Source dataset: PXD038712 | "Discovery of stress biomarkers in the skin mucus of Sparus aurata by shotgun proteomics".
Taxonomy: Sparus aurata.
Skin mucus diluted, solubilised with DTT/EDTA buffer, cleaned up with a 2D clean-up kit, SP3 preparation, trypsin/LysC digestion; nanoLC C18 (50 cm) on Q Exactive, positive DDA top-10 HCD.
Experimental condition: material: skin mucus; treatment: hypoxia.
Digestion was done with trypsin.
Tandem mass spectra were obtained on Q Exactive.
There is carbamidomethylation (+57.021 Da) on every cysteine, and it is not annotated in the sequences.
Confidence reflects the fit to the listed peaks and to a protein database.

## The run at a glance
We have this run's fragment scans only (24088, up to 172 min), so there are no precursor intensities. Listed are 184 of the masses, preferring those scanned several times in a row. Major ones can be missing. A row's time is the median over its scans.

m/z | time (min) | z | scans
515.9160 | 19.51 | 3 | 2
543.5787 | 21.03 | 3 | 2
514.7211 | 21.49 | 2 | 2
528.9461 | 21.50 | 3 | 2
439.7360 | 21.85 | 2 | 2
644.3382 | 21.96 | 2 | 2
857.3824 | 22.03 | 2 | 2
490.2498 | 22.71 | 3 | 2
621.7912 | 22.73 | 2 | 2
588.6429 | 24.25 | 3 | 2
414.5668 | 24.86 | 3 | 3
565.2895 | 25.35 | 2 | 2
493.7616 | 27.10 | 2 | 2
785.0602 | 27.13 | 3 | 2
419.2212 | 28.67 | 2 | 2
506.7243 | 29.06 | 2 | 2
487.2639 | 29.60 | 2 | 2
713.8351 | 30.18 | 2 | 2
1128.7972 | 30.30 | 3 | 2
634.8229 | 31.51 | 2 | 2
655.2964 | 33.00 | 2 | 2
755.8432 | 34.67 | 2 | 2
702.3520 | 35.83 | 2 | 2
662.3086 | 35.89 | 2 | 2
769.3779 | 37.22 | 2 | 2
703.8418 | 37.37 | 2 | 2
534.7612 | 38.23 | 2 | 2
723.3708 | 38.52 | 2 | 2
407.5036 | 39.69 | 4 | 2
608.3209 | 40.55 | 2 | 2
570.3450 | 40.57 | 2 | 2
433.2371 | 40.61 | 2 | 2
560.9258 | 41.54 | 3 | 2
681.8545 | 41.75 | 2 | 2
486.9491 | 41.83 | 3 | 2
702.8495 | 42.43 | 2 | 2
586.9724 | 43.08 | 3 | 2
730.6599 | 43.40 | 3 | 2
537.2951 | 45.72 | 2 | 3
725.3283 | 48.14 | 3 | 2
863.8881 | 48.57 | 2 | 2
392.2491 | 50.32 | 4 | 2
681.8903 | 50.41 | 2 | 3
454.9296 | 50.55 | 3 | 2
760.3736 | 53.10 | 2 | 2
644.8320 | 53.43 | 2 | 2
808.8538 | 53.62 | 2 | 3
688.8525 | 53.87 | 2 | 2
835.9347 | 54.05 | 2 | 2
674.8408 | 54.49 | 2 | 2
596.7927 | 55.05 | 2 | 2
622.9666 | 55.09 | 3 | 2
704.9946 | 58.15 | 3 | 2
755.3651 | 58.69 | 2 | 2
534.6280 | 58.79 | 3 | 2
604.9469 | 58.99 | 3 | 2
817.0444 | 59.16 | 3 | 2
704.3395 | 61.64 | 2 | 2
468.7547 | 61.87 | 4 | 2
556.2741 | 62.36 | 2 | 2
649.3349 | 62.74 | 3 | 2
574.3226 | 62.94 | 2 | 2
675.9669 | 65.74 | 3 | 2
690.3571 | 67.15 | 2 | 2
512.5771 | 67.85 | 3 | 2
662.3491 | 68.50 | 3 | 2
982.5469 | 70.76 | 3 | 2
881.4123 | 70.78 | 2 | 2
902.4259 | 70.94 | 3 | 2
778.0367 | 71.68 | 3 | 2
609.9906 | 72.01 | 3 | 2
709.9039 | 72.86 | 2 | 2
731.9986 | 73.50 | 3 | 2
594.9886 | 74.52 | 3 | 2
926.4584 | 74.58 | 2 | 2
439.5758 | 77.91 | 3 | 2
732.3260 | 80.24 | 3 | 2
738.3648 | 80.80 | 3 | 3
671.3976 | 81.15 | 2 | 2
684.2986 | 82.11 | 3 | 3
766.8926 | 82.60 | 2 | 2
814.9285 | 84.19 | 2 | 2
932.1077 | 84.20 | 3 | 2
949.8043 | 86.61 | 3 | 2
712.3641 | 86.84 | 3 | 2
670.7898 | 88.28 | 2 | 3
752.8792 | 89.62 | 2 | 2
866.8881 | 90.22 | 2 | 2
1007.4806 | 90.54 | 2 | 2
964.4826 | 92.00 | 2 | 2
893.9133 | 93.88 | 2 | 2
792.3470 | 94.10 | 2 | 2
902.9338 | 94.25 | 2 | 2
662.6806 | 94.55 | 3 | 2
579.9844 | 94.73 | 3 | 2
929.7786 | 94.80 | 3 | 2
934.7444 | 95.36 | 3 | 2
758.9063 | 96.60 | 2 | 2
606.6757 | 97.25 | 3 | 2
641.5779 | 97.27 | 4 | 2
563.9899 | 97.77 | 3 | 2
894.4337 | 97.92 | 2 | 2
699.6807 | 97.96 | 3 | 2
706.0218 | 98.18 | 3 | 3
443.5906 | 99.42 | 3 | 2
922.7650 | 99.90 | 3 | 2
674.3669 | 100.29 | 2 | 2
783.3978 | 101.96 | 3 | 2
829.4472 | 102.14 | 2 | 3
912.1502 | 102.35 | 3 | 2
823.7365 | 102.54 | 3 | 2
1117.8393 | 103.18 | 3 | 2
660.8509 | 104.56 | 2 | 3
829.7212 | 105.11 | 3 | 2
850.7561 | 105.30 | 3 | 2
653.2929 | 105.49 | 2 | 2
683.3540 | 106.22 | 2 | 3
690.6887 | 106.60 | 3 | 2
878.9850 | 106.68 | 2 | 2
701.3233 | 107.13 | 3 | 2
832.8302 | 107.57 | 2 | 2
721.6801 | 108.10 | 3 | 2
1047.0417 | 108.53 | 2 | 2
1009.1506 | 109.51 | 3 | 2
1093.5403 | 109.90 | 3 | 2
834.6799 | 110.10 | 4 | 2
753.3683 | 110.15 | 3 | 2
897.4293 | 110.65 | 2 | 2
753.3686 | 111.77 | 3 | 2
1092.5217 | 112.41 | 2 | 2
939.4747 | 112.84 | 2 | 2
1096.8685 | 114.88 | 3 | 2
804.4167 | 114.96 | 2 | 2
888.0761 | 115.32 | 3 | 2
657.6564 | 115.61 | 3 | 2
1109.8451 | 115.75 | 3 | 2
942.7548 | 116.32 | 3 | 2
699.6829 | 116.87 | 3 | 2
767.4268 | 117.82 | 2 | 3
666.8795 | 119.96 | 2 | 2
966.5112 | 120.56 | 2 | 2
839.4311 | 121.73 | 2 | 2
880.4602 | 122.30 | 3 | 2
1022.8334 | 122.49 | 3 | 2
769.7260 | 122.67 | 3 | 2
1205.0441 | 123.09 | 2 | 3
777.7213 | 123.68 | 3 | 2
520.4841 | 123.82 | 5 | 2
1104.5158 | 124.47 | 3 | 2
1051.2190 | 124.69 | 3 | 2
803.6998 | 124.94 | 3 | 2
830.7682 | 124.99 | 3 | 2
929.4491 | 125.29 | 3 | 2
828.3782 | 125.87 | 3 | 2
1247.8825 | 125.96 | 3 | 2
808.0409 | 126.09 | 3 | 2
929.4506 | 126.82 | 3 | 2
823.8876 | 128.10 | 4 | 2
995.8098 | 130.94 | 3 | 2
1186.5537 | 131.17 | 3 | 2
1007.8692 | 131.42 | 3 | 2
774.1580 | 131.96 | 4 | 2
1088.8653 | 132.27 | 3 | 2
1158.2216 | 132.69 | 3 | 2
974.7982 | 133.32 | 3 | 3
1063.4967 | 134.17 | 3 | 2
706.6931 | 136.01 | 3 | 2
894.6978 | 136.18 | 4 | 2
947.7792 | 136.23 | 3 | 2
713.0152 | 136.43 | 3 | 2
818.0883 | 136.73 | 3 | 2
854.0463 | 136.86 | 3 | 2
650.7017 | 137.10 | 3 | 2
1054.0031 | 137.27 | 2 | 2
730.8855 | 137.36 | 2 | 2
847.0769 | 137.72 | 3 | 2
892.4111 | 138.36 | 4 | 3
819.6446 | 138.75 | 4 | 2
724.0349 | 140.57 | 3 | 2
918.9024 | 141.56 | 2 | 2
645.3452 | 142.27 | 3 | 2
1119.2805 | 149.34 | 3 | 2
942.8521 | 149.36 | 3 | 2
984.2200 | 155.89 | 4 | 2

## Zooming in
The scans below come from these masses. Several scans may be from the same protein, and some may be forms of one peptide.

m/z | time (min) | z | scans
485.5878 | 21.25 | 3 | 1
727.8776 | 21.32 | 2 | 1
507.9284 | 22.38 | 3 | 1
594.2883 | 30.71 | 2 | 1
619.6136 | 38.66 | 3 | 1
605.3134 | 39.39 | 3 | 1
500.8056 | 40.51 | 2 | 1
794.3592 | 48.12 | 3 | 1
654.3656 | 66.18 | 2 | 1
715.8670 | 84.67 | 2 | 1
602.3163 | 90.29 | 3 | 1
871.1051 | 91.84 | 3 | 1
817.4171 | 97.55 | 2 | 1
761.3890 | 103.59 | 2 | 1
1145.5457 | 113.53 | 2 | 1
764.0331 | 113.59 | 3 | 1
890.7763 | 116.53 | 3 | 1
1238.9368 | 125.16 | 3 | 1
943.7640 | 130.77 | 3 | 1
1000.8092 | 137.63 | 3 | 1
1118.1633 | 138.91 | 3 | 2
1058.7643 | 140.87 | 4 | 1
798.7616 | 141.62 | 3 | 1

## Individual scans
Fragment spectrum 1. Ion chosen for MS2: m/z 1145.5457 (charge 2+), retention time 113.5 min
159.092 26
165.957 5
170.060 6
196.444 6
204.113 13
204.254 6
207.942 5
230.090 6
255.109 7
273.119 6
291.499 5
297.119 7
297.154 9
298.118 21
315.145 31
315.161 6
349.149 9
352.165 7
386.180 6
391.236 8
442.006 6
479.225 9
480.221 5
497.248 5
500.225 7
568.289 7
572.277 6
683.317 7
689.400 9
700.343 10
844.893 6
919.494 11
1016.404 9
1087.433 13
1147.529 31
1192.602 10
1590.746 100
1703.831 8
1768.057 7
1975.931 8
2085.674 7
Call: WQANSLPADDLCTENAIMLK
Confidence: 90%
Alternative assignments: none found
From: Cytoplasmic dynein 1 heavy chain 1 (DYNC1H1, A0A671V6I0)
Marked peaks:
| m/z | ion |
|---|---|
| 1590.746 | y14 |
| 315.145 | b2 |
| 159.092 | immonium W |
| 298.118 | b2-NH3 |
| 919.494 | y8 |
| 1192.602 | y10 |
| 700.343 | b6 |
| 689.400 | y6 |
| 1703.831 | y15 |
| 1975.931 | y18 |
| 391.236 | y3 |
| 683.317 | b6-NH3 |
| 500.225 | b4 |
| 255.109 | int ANS-H2O |
| 386.180 | b3 |
| 273.119 | int ANS |

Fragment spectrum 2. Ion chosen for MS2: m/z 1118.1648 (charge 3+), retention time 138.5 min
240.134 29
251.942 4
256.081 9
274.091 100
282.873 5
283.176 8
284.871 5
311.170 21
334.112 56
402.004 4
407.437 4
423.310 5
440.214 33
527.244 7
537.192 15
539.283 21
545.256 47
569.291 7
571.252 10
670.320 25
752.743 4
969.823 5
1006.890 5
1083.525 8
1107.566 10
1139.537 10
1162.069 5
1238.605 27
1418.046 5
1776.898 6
Call: no confident match

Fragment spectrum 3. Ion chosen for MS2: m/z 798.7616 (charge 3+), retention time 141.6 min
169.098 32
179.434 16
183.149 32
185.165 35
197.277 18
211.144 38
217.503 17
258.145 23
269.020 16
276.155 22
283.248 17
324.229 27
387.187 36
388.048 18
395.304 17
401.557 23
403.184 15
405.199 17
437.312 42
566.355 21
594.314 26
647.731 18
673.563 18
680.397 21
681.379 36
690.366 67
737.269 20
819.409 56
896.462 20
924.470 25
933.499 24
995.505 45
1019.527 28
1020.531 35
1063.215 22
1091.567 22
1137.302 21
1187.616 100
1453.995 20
Call: LVPLLLEDGGEAPASLETALEEK
Confidence: 90%
Alternative assignments: none found
From: Cytoplasmic dynein 1 heavy chain 1 (DYNC1H1, A0A671V6I0)
Marked peaks:
| m/z | ion |
|---|---|
| 1187.616 | y11 |
| 690.366 | y6 |
| 819.409 | y7 |
| 437.312 | int PLLL |
| 681.379 | int PLLLED |
| 387.187 | y3-H2O |
| 185.165 | a2 |
| 1020.531 | y9 13C |
| 1019.527 | y9 |
| 324.229 | int PLL |
| 594.314 | y11²⁺ |
| 258.145 | y2-H2O |
| 1091.567 | y21²⁺ |
| 276.155 | y2 |
| 566.355 | int PLLLE |
| 405.199 | y3 |

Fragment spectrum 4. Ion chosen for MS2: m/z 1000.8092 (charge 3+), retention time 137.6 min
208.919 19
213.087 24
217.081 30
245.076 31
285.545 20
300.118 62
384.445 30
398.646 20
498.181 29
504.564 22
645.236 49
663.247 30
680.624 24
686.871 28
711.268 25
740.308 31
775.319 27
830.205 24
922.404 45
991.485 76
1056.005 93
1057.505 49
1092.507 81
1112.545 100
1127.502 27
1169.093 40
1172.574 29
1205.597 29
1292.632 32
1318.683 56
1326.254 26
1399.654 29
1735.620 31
Call: STETDEIIEGEYNTVLIAVGRDACTDK at M+1
Confidence: 90%
Alternative assignments: none found
From: thioredoxin-disulfide reductase (NADPH) (TXNRD3, A0A671V0E3)
Marked peaks:
| m/z | ion |
|---|---|
| 1112.545 | y20²⁺ |
| 1056.005 | y19²⁺ |
| 1092.507 | y10 |
| 991.485 | y18²⁺ |
| 300.118 | b3-H2O |
| 1318.683 | y12 |
| 645.236 | b6-H2O |
| 922.404 | y8 |
| 1169.093 | y21²⁺ |
| 245.076 | int DE |
| 663.247 | b6 |
| 217.081 | int TD |
| 1205.597 | y11 |

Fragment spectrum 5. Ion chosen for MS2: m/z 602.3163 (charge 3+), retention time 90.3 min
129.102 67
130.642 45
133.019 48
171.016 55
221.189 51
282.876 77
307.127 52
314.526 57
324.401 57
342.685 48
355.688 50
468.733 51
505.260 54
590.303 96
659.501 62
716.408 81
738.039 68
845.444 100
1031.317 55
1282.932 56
Call: FARLDIEPSSVTWQR
Confidence: 60%
Alternative assignments: none found
From: C-1-tetrahydrofolate synthase, cytoplasmic (MTHFD1, A0A671XDP8), if the peptide is right
Marked peaks:
| m/z | ion |
|---|---|
| 845.444 | b7 |
| 590.303 | y4 |
| 716.408 | b6 |

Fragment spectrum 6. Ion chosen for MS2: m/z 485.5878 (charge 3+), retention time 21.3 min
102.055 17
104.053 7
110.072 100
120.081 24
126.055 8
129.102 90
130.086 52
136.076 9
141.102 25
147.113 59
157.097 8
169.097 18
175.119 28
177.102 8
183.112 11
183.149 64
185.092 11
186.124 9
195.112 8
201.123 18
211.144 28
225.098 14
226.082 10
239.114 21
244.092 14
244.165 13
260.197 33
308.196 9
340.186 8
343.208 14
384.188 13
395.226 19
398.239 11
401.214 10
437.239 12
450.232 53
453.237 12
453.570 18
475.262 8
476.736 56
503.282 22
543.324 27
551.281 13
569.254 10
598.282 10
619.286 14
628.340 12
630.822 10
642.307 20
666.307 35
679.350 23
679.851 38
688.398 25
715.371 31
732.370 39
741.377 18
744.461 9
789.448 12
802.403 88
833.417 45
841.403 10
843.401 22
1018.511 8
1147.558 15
Call: PPIENDTGKNELK
Confidence: 99%
Alternative assignments: none found
From: thioredoxin-disulfide reductase (NADPH) (TXNRD3, A0A671V0E3)
Marked peaks:
| m/z | ion |
|---|---|
| 129.102 | y1-H2O |
| 147.113 | y1 |
| 476.736 | b9²⁺ |
| 130.086 | y1-NH3 |
| 666.307 | b6 |
| 260.197 | y2 |
| 688.398 | y6 |
| 679.350 | y12²⁺ |
| 503.282 | y4 |
| 395.226 | y7²⁺ |
| 453.570 | y12³⁺ 13C |
| 102.055 | immonium E |
| 1147.558 | y10 |
| 551.281 | b5 |
| 437.239 | b4 |
| 453.237 | y12³⁺ |
| 789.448 | y7 |
| 569.254 | int PIEND |
| 630.822 | y11²⁺ |
| 598.282 | b11²⁺ |
| 401.214 | int TGKN |
| 308.196 | b3 |
| 195.112 | b2 |
| 340.186 | int PIE |
| 1018.511 | y9 |
| 177.102 | b2-H2O |

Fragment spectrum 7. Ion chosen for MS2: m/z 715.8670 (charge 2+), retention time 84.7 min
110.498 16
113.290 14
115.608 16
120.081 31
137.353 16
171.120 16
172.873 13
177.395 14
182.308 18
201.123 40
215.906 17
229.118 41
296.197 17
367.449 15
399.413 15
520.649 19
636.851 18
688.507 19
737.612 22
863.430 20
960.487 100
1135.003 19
Call: LDIEPSSVTWQR
Confidence: 90%
Alternative assignments: none found
From: C-1-tetrahydrofolate synthase, cytoplasmic (MTHFD1, A0A671XDP8)
Marked peaks:
| m/z | ion |
|---|---|
| 960.487 | y8 |
| 229.118 | b2 |
| 201.123 | a2 |
| 863.430 | y7 |

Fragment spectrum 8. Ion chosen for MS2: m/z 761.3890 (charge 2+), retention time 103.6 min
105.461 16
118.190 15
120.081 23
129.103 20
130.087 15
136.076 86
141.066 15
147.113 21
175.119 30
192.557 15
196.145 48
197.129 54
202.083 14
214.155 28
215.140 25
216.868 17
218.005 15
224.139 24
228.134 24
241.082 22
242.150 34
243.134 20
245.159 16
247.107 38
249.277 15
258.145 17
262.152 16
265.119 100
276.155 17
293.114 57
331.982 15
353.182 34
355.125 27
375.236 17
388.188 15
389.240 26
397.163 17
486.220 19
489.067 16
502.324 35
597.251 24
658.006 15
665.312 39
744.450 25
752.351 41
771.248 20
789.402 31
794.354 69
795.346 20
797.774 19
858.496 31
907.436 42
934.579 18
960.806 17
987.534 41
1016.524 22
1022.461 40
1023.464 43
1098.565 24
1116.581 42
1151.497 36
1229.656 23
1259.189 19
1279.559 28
Call: EYIEENLELLEK
Confidence: 99%
Alternative assignments: none found
From: C-1-tetrahydrofolate synthase, cytoplasmic (MTHFD1, A0A671XDP8)
Marked peaks:
| m/z | ion |
|---|---|
| 265.119 | a2 |
| 136.076 | immonium Y |
| 293.114 | b2 |
| 1116.581 | y9 |
| 987.534 | y8 |
| 502.324 | y4 |
| 858.496 | y7 |
| 389.240 | y3 |
| 744.450 | y6 |
| 1098.565 | y9-H2O |
| 1229.656 | y10 |
| 147.113 | y1 |
| 129.103 | y1-H2O |
| 486.220 | int IEEN |
| 276.155 | y2 |
| 258.145 | y2-H2O |
| 388.188 | b3-H2O |
| 130.087 | y1-NH3 |
Probable co-eluting peptide: QLQEDLEMMVER (2+), giving y1 175.119, b2 242.150, y5 665.312, y6 794.354, y7 907.436, y8 1022.461, y10 1279.559

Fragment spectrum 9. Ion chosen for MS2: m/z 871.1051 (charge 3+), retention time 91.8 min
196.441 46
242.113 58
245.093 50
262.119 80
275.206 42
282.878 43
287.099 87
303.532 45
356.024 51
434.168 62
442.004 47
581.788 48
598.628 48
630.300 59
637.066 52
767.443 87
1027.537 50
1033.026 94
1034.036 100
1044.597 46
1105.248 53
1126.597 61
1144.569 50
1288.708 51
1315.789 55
Call: NGDFLPTRLQAQQDAVNIVCHSK
Confidence: 60%
Alternative assignments: none found
From: 26S proteasome non-ATPase regulatory subunit 4 (PSMD4, A0A2R2YUM6), if the peptide is right
Marked peaks:
| m/z | ion |
|---|---|
| 287.099 | b3 |
| 434.168 | b4 |
| 630.300 | y5 |
| 1027.537 | y9 |

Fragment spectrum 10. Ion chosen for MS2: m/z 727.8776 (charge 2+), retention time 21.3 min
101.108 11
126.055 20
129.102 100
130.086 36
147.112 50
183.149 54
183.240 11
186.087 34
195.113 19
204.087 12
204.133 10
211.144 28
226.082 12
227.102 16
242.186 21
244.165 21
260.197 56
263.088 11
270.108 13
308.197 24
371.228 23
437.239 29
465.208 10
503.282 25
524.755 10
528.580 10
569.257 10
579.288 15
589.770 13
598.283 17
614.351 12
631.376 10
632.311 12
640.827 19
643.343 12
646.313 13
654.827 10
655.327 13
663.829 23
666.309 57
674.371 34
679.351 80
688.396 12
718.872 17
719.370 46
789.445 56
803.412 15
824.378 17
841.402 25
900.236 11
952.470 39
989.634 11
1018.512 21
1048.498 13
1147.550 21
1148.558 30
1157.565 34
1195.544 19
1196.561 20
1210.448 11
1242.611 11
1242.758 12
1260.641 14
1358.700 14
Same neutral mass as scan 6, at another charge and at about the same time. Recurring here: that scan's y1, y2, y4, y6, y7, y9, y10 and y12²⁺.
Call: PPIENDTGKNELK
Confidence: 99%
Alternative assignments: none found
From: thioredoxin-disulfide reductase (NADPH) (TXNRD3, A0A671V0E3)
Marked peaks:
| m/z | ion |
|---|---|
| 129.102 | y1-H2O |
| 679.351 | y12²⁺ |
| 666.309 | b6 |
| 260.197 | y2 |
| 789.445 | y7 |
| 183.149 | int PI-CO |
| 147.112 | y1 |
| 719.370 | prec-NH3²⁺ |
| 952.470 | b9 |
| 130.086 | y1-NH3 |
| 1148.558 | y10 13C |
| 437.239 | b4 |
| 211.144 | int PI |
| 503.282 | y4 |
| 308.197 | b3 |
| 371.228 | y3-H2O |
| 1147.550 | y10 |
| 242.186 | y2-H2O |
| 1018.512 | y9 |
| 195.113 | b2 |
| 598.283 | b11²⁺ |
| 718.872 | prec-H2O²⁺ |
| 824.378 | b8 |
| 1260.641 | y11 |
| 655.327 | b12²⁺ 13C |
| 646.313 | b12-NH3²⁺ |
| 589.770 | b11-NH3²⁺ |
| 1048.498 | b10-H2O |
| 614.351 | y5-NH3 |
| 688.396 | y6 |
| 101.108 | immonium K |
| 569.257 | int PIEND |
| 631.376 | y5 |
| 654.827 | b12²⁺ |
| 524.755 | b10-H2O²⁺ |

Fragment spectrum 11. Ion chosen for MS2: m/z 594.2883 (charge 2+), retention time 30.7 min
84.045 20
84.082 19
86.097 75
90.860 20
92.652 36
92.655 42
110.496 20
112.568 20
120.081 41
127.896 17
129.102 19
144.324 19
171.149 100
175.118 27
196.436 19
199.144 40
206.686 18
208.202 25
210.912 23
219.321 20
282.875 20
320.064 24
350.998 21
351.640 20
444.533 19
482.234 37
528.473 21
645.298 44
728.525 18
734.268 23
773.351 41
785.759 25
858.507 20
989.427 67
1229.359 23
Call: VVTDQYGYSR
Confidence: 99%
Alternative assignments: none found
From: tRNA selenocysteine-associated protein 1 (trnau1apb, A0A671VWB6)
Marked peaks:
| m/z | ion |
|---|---|
| 171.149 | a2 |
| 989.427 | y8 |
| 645.298 | y5 |
| 773.351 | y6 |
| 199.144 | b2 |
| 482.234 | y4 |
| 175.118 | y1 |
| 84.045 | immonium Q-NH3 |

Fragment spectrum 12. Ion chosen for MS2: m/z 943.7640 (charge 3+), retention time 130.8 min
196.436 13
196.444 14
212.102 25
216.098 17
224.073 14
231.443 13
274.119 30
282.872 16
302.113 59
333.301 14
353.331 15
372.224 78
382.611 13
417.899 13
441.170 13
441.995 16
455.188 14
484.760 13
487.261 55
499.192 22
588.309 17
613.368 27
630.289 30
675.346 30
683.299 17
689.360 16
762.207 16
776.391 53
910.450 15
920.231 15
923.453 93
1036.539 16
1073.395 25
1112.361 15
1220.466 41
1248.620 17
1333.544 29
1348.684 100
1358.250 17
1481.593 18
Call: DWSQLPDCYSQTPGGTLFSTTPGGTR
Confidence: 90%
Alternative assignments: none found
From: Eukaryotic translation initiation factor 4E binding protein 3, like (EIF4EBP3, A0A671YZE6)
Marked peaks:
| m/z | ion |
|---|---|
| 1348.684 | y14 |
| 923.453 | y9 |
| 302.113 | b2 |
| 487.261 | y5 |
| 776.391 | y8 |
| 630.289 | b5 |
| 274.119 | a2 |
| 212.102 | int PGG |
| 499.192 | b4-H2O |
| 1481.593 | b12 |
| 588.309 | y6 |
| 216.098 | int SQ |
| 1036.539 | y10 |
| 689.360 | y7 |

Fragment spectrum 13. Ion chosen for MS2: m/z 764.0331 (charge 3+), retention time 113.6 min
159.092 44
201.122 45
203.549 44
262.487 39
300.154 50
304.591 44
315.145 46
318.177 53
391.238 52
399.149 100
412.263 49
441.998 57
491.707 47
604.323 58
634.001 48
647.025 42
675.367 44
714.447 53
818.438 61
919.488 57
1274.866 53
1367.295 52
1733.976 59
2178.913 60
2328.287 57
Same neutral mass as scan 1, at another charge and at about the same time. Shared peaks include that scan's b2, y3 and y8.
Call: WQANSLPADDLCTENAIMLK
Confidence: 60%
Alternative assignments: none found
From: Cytoplasmic dynein 1 heavy chain 1 (DYNC1H1, A0A671V6I0), if the peptide is right
Marked peaks:
| m/z | ion |
|---|---|
| 818.438 | y7 |
| 919.488 | y8 |
| 391.238 | y3 |
| 315.145 | b2 |
| 159.092 | immonium W |

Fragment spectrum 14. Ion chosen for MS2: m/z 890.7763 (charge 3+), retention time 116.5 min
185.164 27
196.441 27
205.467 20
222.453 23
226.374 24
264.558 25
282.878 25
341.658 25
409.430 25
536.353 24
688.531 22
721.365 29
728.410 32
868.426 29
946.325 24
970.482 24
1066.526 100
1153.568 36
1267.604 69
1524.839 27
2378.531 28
Call: VLQDSLRGFNCINSPTFAEQFAR
Confidence: 60%
Alternative assignments: none found
From: SKI2 subunit of superkiller complex (SKIC2, A0A671WY58), if the peptide is right
Marked peaks:
| m/z | ion |
|---|---|
| 1066.526 | y9 |
| 1267.604 | y11 |
| 1153.568 | y10 |
| 868.426 | y7 |
| 721.365 | y6 |
| 185.164 | a2 |

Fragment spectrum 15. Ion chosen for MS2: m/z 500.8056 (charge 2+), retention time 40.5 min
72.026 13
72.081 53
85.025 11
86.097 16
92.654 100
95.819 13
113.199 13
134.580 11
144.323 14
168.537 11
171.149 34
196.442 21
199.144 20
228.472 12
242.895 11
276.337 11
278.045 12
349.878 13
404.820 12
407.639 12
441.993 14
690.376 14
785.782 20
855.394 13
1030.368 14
Call: VVLEQTLAK
Confidence: 60%
Alternative assignments: none found
From: Desmoplakin b (LOC115591463, A0A671W820), if the peptide is right
Marked peaks:
| m/z | ion |
|---|---|
| 72.081 | immonium V |
| 171.149 | a2 |
| 199.144 | b2 |
| 86.097 | immonium L/I |

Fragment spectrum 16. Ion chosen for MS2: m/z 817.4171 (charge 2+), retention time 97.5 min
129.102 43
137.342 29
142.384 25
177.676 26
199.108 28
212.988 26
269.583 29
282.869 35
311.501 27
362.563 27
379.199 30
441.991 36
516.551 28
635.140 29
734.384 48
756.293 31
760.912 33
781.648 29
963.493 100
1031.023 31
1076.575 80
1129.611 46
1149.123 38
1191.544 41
Call: DNNTLLTQVQQTMK
Confidence: 90%
Alternative assignments: none found
From: Dynactin 2 (p50) (DCTN2, A0A671Y654)
Marked peaks:
| m/z | ion |
|---|---|
| 963.493 | y8 |
| 1076.575 | y9 |
| 734.384 | y6 |
| 129.102 | y1-H2O |
| 379.199 | y3 |

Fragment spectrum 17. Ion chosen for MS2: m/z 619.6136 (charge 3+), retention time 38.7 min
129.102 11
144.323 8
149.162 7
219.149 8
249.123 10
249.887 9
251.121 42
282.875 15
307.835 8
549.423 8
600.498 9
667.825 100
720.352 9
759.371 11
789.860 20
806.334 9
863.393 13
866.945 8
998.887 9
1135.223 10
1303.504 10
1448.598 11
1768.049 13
Call: MFEDPETTRQMQSTR
Confidence: 60%
Alternative assignments: none found
From: Eukaryotic translation initiation factor 3 subunit E (eif3ea, A0A671WFM6), if the peptide is right
Marked peaks:
| m/z | ion |
|---|---|
| 667.825 | y11²⁺ |
| 251.121 | a2 |
| 789.860 | y13²⁺ |
| 863.393 | y14²⁺ |

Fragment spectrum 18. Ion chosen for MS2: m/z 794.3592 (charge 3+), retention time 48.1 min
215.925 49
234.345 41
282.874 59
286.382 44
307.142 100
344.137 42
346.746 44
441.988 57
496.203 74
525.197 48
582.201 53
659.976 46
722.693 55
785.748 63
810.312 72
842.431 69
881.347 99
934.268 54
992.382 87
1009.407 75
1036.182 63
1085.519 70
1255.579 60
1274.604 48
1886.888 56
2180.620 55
Call: VADTRGLEQDSTVQAEVCDCK
Confidence: 90%
Alternative assignments: none found
From: Cadherin-1 (CDH1, A0A0E3DBY0)
Marked peaks:
| m/z | ion |
|---|---|
| 307.142 | y2 |
| 881.347 | y7 |
| 992.382 | y8-NH3 |
| 1009.407 | y8 |
| 496.203 | y8-H2O²⁺ |
| 810.312 | y6 |
| 1085.519 | b10 |
| 842.431 | b8 |
| 1255.579 | b12-H2O |
| 582.201 | y4 |

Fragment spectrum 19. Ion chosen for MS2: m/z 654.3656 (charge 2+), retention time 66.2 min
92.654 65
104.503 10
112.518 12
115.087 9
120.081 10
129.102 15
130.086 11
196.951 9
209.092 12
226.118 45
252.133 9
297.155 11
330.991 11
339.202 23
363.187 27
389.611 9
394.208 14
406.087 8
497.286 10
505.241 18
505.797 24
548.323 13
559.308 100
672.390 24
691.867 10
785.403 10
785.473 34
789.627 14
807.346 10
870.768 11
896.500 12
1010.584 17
Call: EPAPQLLPVTDK
Confidence: 90%
Alternative assignments: none found
From: Cadherin-1 (CDH1, A0A0E3DBY0)
Marked peaks:
| m/z | ion |
|---|---|
| 559.308 | y5 |
| 226.118 | int PQ |
| 785.473 | y7 |
| 363.187 | y3 |
| 505.797 | y9²⁺ |
| 672.390 | y6 |
| 339.202 | int PQL |
| 505.241 | b5-H2O |
| 1010.584 | y9 |
| 129.102 | y1-H2O |
| 394.208 | int PAPQ |
| 209.092 | b2-H2O |
| 896.500 | y8-NH3 |
| 297.155 | int APQ |
| 130.086 | y1-NH3 |
| 497.286 | y9-NH3²⁺ |

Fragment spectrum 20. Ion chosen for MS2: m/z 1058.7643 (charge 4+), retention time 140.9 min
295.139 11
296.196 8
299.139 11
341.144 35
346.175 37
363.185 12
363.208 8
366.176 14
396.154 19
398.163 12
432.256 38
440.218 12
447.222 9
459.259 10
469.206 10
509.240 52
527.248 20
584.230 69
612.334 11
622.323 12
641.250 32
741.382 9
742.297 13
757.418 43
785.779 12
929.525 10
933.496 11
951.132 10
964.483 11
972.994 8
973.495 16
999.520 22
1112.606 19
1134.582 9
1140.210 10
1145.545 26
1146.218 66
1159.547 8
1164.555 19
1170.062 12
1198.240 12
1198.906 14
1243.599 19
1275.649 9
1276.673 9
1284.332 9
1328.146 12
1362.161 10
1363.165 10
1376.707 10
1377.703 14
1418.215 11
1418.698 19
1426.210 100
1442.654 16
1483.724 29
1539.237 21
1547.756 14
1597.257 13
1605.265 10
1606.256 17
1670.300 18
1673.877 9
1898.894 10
Call: IYYSITGPGADQDPVGLFFMDRDNGNLYLNQPLDREK
Confidence: 99%
Alternative assignments: none found
From: Cadherin-1 (CDH1, A0A0E3DBY0)
Marked peaks:
| m/z | ion |
|---|---|
| 1426.210 | y24²⁺ |
| 584.230 | int PGADQD |
| 509.240 | b4-H2O |
| 757.418 | y6 |
| 432.256 | y3 |
| 341.144 | int QDP |
| 1483.724 | y25²⁺ |
| 1145.545 | y30³⁺ |
| 999.520 | y8 |
| 1539.237 | y26-NH3²⁺ |
| 527.248 | b4 |
| 1164.555 | y31³⁺ |
| 1112.606 | y9 |
| 973.495 | y16²⁺ 13C |
| 1547.756 | y26²⁺ |
| 440.218 | b3 |
| 1198.240 | y32³⁺ |
| 1328.146 | y22²⁺ |
| 622.323 | b5-H2O |
| 964.483 | y16-NH3²⁺ |
| 1605.265 | y27²⁺ |
| 951.132 | y24³⁺ |
| 469.206 | int PGADQ |
| 741.382 | b6 |
| 972.994 | y16²⁺ |

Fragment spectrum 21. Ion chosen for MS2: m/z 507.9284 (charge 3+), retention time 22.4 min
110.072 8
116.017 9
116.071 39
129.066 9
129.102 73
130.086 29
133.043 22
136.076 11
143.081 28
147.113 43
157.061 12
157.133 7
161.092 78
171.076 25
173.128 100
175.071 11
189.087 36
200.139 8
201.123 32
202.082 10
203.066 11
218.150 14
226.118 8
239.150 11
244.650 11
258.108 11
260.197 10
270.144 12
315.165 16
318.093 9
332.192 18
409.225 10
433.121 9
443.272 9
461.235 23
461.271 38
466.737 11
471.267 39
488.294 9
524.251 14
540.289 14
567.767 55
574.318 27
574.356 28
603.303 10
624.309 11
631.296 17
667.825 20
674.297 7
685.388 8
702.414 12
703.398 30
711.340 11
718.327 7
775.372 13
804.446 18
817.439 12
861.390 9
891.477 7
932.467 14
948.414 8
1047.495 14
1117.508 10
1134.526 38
Call: VRSQCSTEISNLK
Confidence: 99%
Alternative assignments: none found
From: Desmoplakin b (LOC115591463, A0A671W820)
Marked peaks:
| m/z | ion |
|---|---|
| 129.102 | y1-H2O |
| 147.113 | y1 |
| 471.267 | b4 |
| 461.271 | y4 |
| 703.398 | y6 |
| 130.086 | y1-NH3 |
| 574.356 | y5 |
| 133.043 | immonium C(cam) |
| 804.446 | y7 |
| 631.296 | b5 |
| 315.165 | int ISN |
| 239.150 | b2-NH3 |
| 603.303 | a5 |
| 260.197 | y2 |
| 443.272 | a4 |
| 948.414 | b8 |
| 685.388 | y6-H2O |
| 891.477 | y8 |
| 718.327 | b6 |
Probable co-eluting peptide: TSSLSDDDKLENAK (3+), giving b2 189.087, y2 218.150, y3 332.192, y4 461.235, y5 574.318, y6 702.414, y7 817.439, y8 932.467, y9 1047.495, y10 1134.526

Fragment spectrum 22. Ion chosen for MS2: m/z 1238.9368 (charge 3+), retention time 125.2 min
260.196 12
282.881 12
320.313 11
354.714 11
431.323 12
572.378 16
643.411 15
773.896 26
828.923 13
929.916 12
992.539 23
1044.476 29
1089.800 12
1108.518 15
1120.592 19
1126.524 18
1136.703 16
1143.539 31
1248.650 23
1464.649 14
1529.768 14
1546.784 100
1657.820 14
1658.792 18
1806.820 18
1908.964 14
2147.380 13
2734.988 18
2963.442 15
Call: QLERDLCEVTGYDNISFQPNSGAQGEYAGLAAIK
Confidence: 90%
Alternative assignments: none found
From: Glycine cleavage system P protein (GLDC, A0A671UM37)
Marked peaks:
| m/z | ion |
|---|---|
| 1546.784 | y16 |
| 1143.539 | b9 |
| 1044.476 | b8 |
| 773.896 | y16²⁺ |
| 992.539 | y10 |
| 1248.650 | y13 |
| 1120.592 | y11 |
| 1806.820 | b15 |
| 1126.524 | b9-NH3 |
| 572.378 | y6 |
| 643.411 | y7 |
| 1529.768 | y16-NH3 |
| 1908.964 | y19 |
| 1657.820 | y17-NH3 |
| 828.923 | y17-H2O²⁺ |
| 260.196 | y2 |

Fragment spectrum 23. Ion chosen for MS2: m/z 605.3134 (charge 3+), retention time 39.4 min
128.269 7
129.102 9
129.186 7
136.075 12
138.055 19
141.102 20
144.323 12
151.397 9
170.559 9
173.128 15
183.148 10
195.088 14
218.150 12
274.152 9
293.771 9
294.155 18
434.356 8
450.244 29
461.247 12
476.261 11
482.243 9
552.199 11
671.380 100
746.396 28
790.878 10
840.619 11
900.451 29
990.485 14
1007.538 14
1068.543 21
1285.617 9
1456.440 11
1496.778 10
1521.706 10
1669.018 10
Call: GHVVGPAQPAGGDPLTGGAR
Confidence: 90%
Alternative assignments: none found
From: Phospholipase A2-activating protein (PLAA, A0A671YXC1)
Marked peaks:
| m/z | ion |
|---|---|
| 671.380 | y7 |
| 900.451 | y10 |
| 450.244 | b5 |
| 746.396 | b8 |
| 1068.543 | y12 |
| 294.155 | b3 |
| 195.088 | b2 |
| 461.247 | y5 |
| 274.152 | b6²⁺ |

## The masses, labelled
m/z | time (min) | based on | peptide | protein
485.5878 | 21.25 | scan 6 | PPIENDTGKNELK | TXNRD3
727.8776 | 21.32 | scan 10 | PPIENDTGKNELK | TXNRD3
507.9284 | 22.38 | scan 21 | VRSQCSTEISNLK | Desmoplakin b (A0A671W820)
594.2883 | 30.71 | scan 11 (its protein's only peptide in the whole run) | VVTDQYGYSR | trnau1apb (rests on one peptide)
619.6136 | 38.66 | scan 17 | MFEDPETTRQMQSTR (uncertain) | eif3ea, if the peptide is right
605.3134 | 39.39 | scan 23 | GHVVGPAQPAGGDPLTGGAR | PLAA
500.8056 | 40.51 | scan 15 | VVLEQTLAK (uncertain) | Desmoplakin b (A0A671W820), if the peptide is right
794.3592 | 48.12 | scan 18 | VADTRGLEQDSTVQAEVCDCK | CDH1
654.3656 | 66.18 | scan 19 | EPAPQLLPVTDK | CDH1
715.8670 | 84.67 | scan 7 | LDIEPSSVTWQR | MTHFD1
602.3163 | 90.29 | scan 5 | FARLDIEPSSVTWQR (uncertain) | MTHFD1, if the peptide is right
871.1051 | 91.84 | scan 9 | NGDFLPTRLQAQQDAVNIVCHSK (uncertain) | PSMD4, if the peptide is right
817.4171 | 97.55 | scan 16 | DNNTLLTQVQQTMK | DCTN2
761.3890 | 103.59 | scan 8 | EYIEENLELLEK | MTHFD1
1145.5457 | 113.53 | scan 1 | WQANSLPADDLCTENAIMLK | DYNC1H1
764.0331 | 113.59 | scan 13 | WQANSLPADDLCTENAIMLK (uncertain) | DYNC1H1, if the peptide is right
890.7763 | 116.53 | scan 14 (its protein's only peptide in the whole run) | VLQDSLRGFNCINSPTFAEQFAR (uncertain) | SKIC2, if the peptide is right (rests on one peptide)
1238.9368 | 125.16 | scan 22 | QLERDLCEVTGYDNISFQPNSGAQGEYAGLAAIK | GLDC
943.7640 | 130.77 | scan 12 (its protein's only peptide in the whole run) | DWSQLPDCYSQTPGGTLFSTTPGGTR | EIF4EBP3 (rests on one peptide)
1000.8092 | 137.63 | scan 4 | STETDEIIEGEYNTVLIAVGRDACTDK at M+1 | TXNRD3
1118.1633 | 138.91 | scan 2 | unknown | -
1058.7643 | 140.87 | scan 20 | IYYSITGPGADQDPVGLFFMDRDNGNLYLNQPLDREK | CDH1
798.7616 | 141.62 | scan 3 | LVPLLLEDGGEAPASLETALEEK | DYNC1H1

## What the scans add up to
- Scans 1 and 3: 2 peptides of Cytoplasmic dynein 1 heavy chain 1 (DYNC1H1, A0A671V6I0). These scans cover residues 35-57 and 3558-3577 of its 4640 residues. Scan 13 may belong here too.
- Scans 4, 6 and 10: 2 peptides of thioredoxin-disulfide reductase (NADPH) (TXNRD3, A0A671V0E3). These scans cover residues 2-14 and 376-402 of its 602 residues.
- Scans 7 and 8: 2 peptides of C-1-tetrahydrofolate synthase, cytoplasmic (MTHFD1, A0A671XDP8). These scans cover residues 520-531 and 723-734 of its 936 residues. Scan 5 may belong here too.
- Scans 18, 19 and 20: 3 peptides of Cadherin-1 (CDH1, A0A0E3DBY0). These scans cover residues 212-248, 629-640 and 691-711 of its 902 residues.